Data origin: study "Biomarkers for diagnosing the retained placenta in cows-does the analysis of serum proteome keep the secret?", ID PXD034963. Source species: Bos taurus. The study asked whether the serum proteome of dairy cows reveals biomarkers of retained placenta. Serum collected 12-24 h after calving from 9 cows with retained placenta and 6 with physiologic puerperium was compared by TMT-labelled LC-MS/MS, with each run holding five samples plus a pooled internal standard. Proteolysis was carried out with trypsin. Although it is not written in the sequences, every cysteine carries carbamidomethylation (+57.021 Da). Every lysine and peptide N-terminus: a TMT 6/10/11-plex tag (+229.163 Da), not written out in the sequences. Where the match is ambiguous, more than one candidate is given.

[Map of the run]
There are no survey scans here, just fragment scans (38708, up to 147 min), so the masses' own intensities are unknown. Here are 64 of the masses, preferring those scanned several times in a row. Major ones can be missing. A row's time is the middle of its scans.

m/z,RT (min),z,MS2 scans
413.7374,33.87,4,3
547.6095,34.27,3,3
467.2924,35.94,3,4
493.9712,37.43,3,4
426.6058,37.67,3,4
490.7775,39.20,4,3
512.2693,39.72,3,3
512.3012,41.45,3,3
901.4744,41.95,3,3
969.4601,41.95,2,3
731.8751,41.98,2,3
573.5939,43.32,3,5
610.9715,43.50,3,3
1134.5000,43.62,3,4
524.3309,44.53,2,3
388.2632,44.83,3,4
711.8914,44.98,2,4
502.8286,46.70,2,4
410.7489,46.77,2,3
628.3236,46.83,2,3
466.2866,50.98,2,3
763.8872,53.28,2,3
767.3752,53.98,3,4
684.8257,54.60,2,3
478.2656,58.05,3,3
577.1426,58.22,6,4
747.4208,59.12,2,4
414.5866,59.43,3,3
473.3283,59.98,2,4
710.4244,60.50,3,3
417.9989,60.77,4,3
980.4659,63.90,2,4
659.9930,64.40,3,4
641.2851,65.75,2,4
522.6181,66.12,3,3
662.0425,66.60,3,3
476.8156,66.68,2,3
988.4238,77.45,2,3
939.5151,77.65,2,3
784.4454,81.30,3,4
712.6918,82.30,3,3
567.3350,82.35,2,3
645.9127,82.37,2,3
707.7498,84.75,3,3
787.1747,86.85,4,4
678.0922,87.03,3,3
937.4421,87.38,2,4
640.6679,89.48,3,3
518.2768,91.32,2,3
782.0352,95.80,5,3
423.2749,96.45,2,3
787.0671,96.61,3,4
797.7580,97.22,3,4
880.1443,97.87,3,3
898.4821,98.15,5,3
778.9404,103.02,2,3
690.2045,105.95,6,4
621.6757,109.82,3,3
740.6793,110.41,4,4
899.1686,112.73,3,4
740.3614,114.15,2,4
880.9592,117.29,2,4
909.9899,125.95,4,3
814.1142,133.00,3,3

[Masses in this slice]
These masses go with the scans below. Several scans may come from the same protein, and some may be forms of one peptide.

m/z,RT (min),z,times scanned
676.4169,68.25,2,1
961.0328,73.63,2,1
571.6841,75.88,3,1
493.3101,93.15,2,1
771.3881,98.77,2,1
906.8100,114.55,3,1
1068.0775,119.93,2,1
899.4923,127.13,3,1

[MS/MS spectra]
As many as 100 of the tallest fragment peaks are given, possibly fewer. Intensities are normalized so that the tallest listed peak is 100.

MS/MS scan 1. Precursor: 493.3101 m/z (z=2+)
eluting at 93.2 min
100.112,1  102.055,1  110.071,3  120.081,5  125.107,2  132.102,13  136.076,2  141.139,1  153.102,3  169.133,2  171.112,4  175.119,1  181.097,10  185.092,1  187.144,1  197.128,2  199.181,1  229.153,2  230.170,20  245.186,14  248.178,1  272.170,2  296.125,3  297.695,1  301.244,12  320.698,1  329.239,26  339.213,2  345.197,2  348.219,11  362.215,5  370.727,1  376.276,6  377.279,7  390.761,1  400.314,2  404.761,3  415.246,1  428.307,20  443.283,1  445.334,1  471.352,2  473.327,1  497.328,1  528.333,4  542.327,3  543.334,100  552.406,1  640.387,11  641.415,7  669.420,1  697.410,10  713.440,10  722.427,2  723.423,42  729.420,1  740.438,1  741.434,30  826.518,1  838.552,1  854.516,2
Candidate: VVDPTLL
Confidence: 99%
Source protein: SERPINA10 protein (SERPINA10, A5PJ69)
Explained peaks:
mz,ion
543.334,b3
723.423,b5-H2O
741.434,b5
329.239,b1
230.170,intact tag
428.307,b2
245.186,y2
132.102,y1
301.244,a1
640.387,b4
713.440,a5
400.314,a2
854.516,b6
443.283,y4
826.518,a6

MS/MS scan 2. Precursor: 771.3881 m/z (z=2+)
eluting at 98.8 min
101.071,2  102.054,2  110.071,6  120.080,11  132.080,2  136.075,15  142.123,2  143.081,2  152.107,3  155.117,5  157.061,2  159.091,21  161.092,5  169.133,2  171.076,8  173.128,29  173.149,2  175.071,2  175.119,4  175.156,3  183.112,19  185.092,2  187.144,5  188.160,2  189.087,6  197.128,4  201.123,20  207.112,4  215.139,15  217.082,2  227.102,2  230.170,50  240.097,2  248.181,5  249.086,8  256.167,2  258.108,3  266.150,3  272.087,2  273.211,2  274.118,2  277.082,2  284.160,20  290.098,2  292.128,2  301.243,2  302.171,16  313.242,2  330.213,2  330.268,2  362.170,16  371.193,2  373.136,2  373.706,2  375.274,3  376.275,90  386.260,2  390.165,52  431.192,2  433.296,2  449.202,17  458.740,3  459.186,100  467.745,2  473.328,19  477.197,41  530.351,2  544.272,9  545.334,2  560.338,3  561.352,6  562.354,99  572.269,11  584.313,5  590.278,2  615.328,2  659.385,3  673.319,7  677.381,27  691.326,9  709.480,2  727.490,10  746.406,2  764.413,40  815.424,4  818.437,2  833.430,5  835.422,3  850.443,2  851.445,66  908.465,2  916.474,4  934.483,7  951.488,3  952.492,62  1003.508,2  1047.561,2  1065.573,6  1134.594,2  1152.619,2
Candidate: no confident match

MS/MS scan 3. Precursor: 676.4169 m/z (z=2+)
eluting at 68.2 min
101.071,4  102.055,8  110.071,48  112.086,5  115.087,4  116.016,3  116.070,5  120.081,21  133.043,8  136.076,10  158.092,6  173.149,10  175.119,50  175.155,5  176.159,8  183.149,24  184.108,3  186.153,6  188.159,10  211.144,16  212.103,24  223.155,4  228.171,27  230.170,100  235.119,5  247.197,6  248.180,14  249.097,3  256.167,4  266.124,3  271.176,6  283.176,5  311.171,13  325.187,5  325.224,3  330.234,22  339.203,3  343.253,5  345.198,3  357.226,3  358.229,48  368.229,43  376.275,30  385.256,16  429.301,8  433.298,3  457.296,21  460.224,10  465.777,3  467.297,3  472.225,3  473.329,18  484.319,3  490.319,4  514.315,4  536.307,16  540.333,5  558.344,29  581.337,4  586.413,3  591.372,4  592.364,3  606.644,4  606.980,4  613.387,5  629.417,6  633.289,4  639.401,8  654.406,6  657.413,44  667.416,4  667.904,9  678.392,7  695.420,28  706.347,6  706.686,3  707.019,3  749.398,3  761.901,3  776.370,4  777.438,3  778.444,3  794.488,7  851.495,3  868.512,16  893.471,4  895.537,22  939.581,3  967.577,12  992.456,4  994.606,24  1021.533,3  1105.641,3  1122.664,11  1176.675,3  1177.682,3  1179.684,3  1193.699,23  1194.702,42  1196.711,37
Candidate: QVTVPNVPIR
Confidence: 99%
Source protein: Adiponectin (ADIPOQ, Q3Y5Z3)
Explained peaks:
mz,ion
230.170,intact tag
175.119,y1
358.229,b1
657.413,b4
368.229,y3-NH3
558.344,b3
695.420,y6
994.606,y9
895.537,y8
330.234,a1
457.296,b2
868.512,b6
385.256,y3
311.171,internal-VPN
967.577,b7
667.904,prec-NH3++
639.401,b4-H2O
429.301,a2
678.392,y6-NH3
794.488,y7
271.176,y2-NH3
629.417,a4
158.092,y1-NH3
112.086,imm. R-NH3
540.333,b3-H2O
581.337,y5-NH3
667.416,prec-H2O++
101.071,imm. Q
467.297,y4-NH3
939.581,a7
484.319,y4

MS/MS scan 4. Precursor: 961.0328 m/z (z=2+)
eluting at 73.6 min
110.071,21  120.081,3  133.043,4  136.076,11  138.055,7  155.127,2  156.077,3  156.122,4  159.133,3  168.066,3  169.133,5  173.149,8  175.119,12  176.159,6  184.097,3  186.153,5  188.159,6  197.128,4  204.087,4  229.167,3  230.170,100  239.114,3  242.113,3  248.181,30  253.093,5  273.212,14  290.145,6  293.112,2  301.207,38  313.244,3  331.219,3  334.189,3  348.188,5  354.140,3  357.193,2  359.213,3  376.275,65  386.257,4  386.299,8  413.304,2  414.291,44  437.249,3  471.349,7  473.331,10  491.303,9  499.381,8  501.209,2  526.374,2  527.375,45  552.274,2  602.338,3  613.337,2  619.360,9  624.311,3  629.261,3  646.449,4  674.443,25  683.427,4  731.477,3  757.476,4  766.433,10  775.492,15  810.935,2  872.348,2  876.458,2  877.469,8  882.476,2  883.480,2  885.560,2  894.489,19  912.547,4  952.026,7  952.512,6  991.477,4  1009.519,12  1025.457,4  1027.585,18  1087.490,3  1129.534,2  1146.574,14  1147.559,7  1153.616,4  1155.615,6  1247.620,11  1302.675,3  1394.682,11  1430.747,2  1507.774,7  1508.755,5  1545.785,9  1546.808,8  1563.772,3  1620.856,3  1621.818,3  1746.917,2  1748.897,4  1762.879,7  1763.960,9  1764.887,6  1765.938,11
Candidate: ALLFTHDQFQDK
Confidence: 99%
Source protein: Adiponectin (ADIPOQ, Q3Y5Z3)
Explained peaks:
mz,ion
230.170,intact tag
376.275,y1
527.375,b3
414.291,b2
301.207,b1
674.443,b4
110.071,imm. H
894.489,y5
1027.585,b7
775.492,b5
1146.574,y7
273.212,a1
1009.519,y6
1247.620,y8
1394.682,y9
766.433,y4
491.303,y2
1545.785,b11
619.360,y3
386.299,a2
877.469,y5-NH3
499.381,a3
952.026,prec-H2O++
1507.774,y10
952.512,prec-NH3++
253.093,internal-HD
646.449,a4
757.476,b5-H2O
912.547,b6
120.081,imm. F
624.311,y8++
602.338,y3-NH3
1620.856,y11
354.140,internal-THD
239.114,internal-TH
1430.747,b10
810.935,y11++
1129.534,y7-NH3
501.209,internal-FTHD

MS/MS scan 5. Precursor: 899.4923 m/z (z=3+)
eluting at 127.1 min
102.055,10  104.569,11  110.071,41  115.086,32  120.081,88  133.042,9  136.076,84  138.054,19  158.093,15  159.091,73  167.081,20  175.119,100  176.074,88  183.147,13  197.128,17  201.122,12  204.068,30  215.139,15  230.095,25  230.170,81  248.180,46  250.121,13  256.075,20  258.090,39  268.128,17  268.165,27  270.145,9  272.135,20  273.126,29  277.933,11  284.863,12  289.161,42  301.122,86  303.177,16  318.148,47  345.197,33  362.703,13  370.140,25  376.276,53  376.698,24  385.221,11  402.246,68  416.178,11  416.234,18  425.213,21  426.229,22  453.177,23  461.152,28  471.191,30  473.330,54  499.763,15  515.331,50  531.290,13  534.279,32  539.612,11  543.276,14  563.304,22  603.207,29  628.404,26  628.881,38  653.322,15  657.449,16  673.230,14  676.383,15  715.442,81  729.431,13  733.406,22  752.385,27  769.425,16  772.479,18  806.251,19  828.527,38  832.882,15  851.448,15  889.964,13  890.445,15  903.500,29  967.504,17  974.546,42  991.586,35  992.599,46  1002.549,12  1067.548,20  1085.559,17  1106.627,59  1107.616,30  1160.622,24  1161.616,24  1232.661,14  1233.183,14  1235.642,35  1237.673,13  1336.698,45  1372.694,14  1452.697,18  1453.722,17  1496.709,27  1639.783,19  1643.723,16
Candidate: HDGNVVFSPLGLAWAMAALTLGAR
Confidence: 99%
Source protein: SERPINA10 protein (SERPINA10, A5PJ69)
Explained peaks:
mz,ion
175.119,y1
120.081,imm. F
230.170,intact tag
159.091,imm. W
974.546,y10
110.071,imm. H
534.279,b8-H2O++
903.500,y9
268.165,internal-PLG
752.385,b5
1161.616,y11 isotope
376.698,b5++
1160.622,y11
733.406,b12++
426.229,b6++
1067.548,b8-H2O
772.479,y8
1085.559,b8
303.177,y3
158.093,y1-NH3
499.763,b7++
851.448,b6
653.322,b4
543.276,b8++
270.145,b3++

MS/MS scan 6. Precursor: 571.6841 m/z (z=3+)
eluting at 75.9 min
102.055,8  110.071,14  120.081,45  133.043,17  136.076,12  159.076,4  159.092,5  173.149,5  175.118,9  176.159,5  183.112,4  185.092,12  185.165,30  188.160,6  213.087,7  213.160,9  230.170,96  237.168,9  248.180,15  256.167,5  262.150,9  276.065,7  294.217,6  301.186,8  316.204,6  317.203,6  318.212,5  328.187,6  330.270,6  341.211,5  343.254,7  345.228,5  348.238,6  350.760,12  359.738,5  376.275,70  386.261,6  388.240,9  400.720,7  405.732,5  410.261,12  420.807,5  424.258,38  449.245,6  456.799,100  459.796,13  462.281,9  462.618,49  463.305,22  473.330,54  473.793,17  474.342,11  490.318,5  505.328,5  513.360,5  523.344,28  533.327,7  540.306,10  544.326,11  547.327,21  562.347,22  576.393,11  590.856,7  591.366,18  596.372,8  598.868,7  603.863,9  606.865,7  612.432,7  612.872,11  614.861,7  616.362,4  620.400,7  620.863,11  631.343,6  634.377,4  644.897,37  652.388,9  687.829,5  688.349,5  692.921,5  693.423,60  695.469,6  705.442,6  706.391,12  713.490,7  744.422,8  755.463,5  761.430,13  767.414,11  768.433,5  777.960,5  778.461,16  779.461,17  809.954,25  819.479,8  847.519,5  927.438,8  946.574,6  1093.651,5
Candidate: KMEVFFPK
Confidence: 99%
Source protein: SERPINA10 protein (SERPINA10, A5PJ69)
Explained peaks:
mz,ion
230.170,intact tag
376.275,y1
473.330,y2
120.081,imm. F
424.258,b3++
547.327,b5++
473.793,b4++
620.863,b6++
237.168,y2++
102.055,imm. E
620.400,y3
294.217,b1++
946.574,b4
1093.651,b5
359.738,b2++

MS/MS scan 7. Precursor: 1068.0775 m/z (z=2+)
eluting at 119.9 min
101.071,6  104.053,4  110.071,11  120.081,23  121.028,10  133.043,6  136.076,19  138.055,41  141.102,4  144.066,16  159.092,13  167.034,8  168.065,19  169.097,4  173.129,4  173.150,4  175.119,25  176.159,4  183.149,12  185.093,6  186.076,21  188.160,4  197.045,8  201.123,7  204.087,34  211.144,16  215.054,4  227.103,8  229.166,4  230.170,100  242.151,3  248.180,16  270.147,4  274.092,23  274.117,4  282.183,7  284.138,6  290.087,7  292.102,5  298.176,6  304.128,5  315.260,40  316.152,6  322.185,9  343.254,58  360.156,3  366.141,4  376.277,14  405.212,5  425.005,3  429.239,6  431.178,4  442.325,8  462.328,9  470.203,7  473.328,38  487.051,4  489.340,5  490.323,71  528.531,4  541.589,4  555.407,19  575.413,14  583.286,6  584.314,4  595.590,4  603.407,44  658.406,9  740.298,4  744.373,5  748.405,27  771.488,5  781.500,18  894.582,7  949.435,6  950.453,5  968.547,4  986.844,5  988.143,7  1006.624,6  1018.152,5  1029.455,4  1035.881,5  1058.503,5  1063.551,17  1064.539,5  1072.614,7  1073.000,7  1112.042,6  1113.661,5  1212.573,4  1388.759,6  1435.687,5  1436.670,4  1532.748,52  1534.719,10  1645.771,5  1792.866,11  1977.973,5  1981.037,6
Candidate: IFLPWADLSDLMVTER
Confidence: 99%
Source protein: SERPINA10 protein (SERPINA10, A5PJ69)
Explained peaks:
mz,ion
230.170,intact tag
490.323,b2
343.254,b1
1532.748,y13
603.407,b3
315.260,a1
748.405,y6
175.119,y1
120.081,imm. F
1063.551,y9
575.413,a3
159.092,imm. W
1792.866,y15
462.328,a2
1072.614,b7
470.203,internal-PWAD
316.152,internal-DLS
583.286,internal-PWADL
405.212,y3
1435.687,y12
950.453,y8
104.053,imm. M
431.178,internal-DLSD

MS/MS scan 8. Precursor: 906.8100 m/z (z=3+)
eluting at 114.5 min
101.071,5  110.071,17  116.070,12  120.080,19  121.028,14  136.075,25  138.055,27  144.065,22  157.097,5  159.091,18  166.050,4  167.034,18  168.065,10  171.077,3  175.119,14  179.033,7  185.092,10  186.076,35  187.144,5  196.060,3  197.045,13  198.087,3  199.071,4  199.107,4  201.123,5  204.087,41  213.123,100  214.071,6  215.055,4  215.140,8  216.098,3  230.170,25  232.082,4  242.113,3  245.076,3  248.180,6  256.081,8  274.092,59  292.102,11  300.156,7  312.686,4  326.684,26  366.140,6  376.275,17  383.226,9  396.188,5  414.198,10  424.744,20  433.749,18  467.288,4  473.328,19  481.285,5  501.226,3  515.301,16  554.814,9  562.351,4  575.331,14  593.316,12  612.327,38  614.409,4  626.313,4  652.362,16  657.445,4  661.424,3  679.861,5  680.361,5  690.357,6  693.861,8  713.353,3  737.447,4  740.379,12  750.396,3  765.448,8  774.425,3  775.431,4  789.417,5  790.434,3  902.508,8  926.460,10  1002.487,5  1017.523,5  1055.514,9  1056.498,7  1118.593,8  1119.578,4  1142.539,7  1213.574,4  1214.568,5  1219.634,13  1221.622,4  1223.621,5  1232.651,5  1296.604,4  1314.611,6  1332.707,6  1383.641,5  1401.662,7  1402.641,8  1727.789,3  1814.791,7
Candidate: IGDHLTLEDYLTTDLVDTWLR
Confidence: 99%
Source protein: SERPINA10 protein (SERPINA10, A5PJ69)
Explained peaks:
mz,ion
612.327,b9++
326.684,b4++
230.170,intact tag
136.075,imm. Y
424.744,b6-H2O++
433.749,b6++
159.091,imm. W
110.071,imm. H
652.362,b4
515.301,b3
575.331,y4
175.119,y1
1219.634,y10
383.226,b5++
554.814,b8++
693.861,b10++
765.448,b5
1118.593,y9
902.508,y7
1332.707,y11
690.357,y5
789.417,y6
481.285,b7-H2O++
1017.523,y8
737.447,a5
750.396,b11++

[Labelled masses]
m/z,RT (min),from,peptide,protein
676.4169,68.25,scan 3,QVTVPNVPIR,ADIPOQ
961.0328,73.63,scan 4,ALLFTHDQFQDK,ADIPOQ
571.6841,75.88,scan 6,KMEVFFPK,SERPINA10
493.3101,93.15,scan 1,VVDPTLL,SERPINA10
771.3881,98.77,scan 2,unassigned,-
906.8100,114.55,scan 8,IGDHLTLEDYLTTDLVDTWLR,SERPINA10
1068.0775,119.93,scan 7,IFLPWADLSDLMVTER,SERPINA10
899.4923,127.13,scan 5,HDGNVVFSPLGLAWAMAALTLGAR,SERPINA10

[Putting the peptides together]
- Scans 1, 5, 6, 7 and 8: 5 peptides of SERPINA10 protein (SERPINA10, A5PJ69). These scans cover residues 96-119, 314-334, 340-347, 368-383 and 446-452 of its 452 residues.
- Scans 3 and 4: 2 peptides of Adiponectin (ADIPOQ, Q3Y5Z3). These scans cover residues 117-126 and 176-187 of its 240 residues.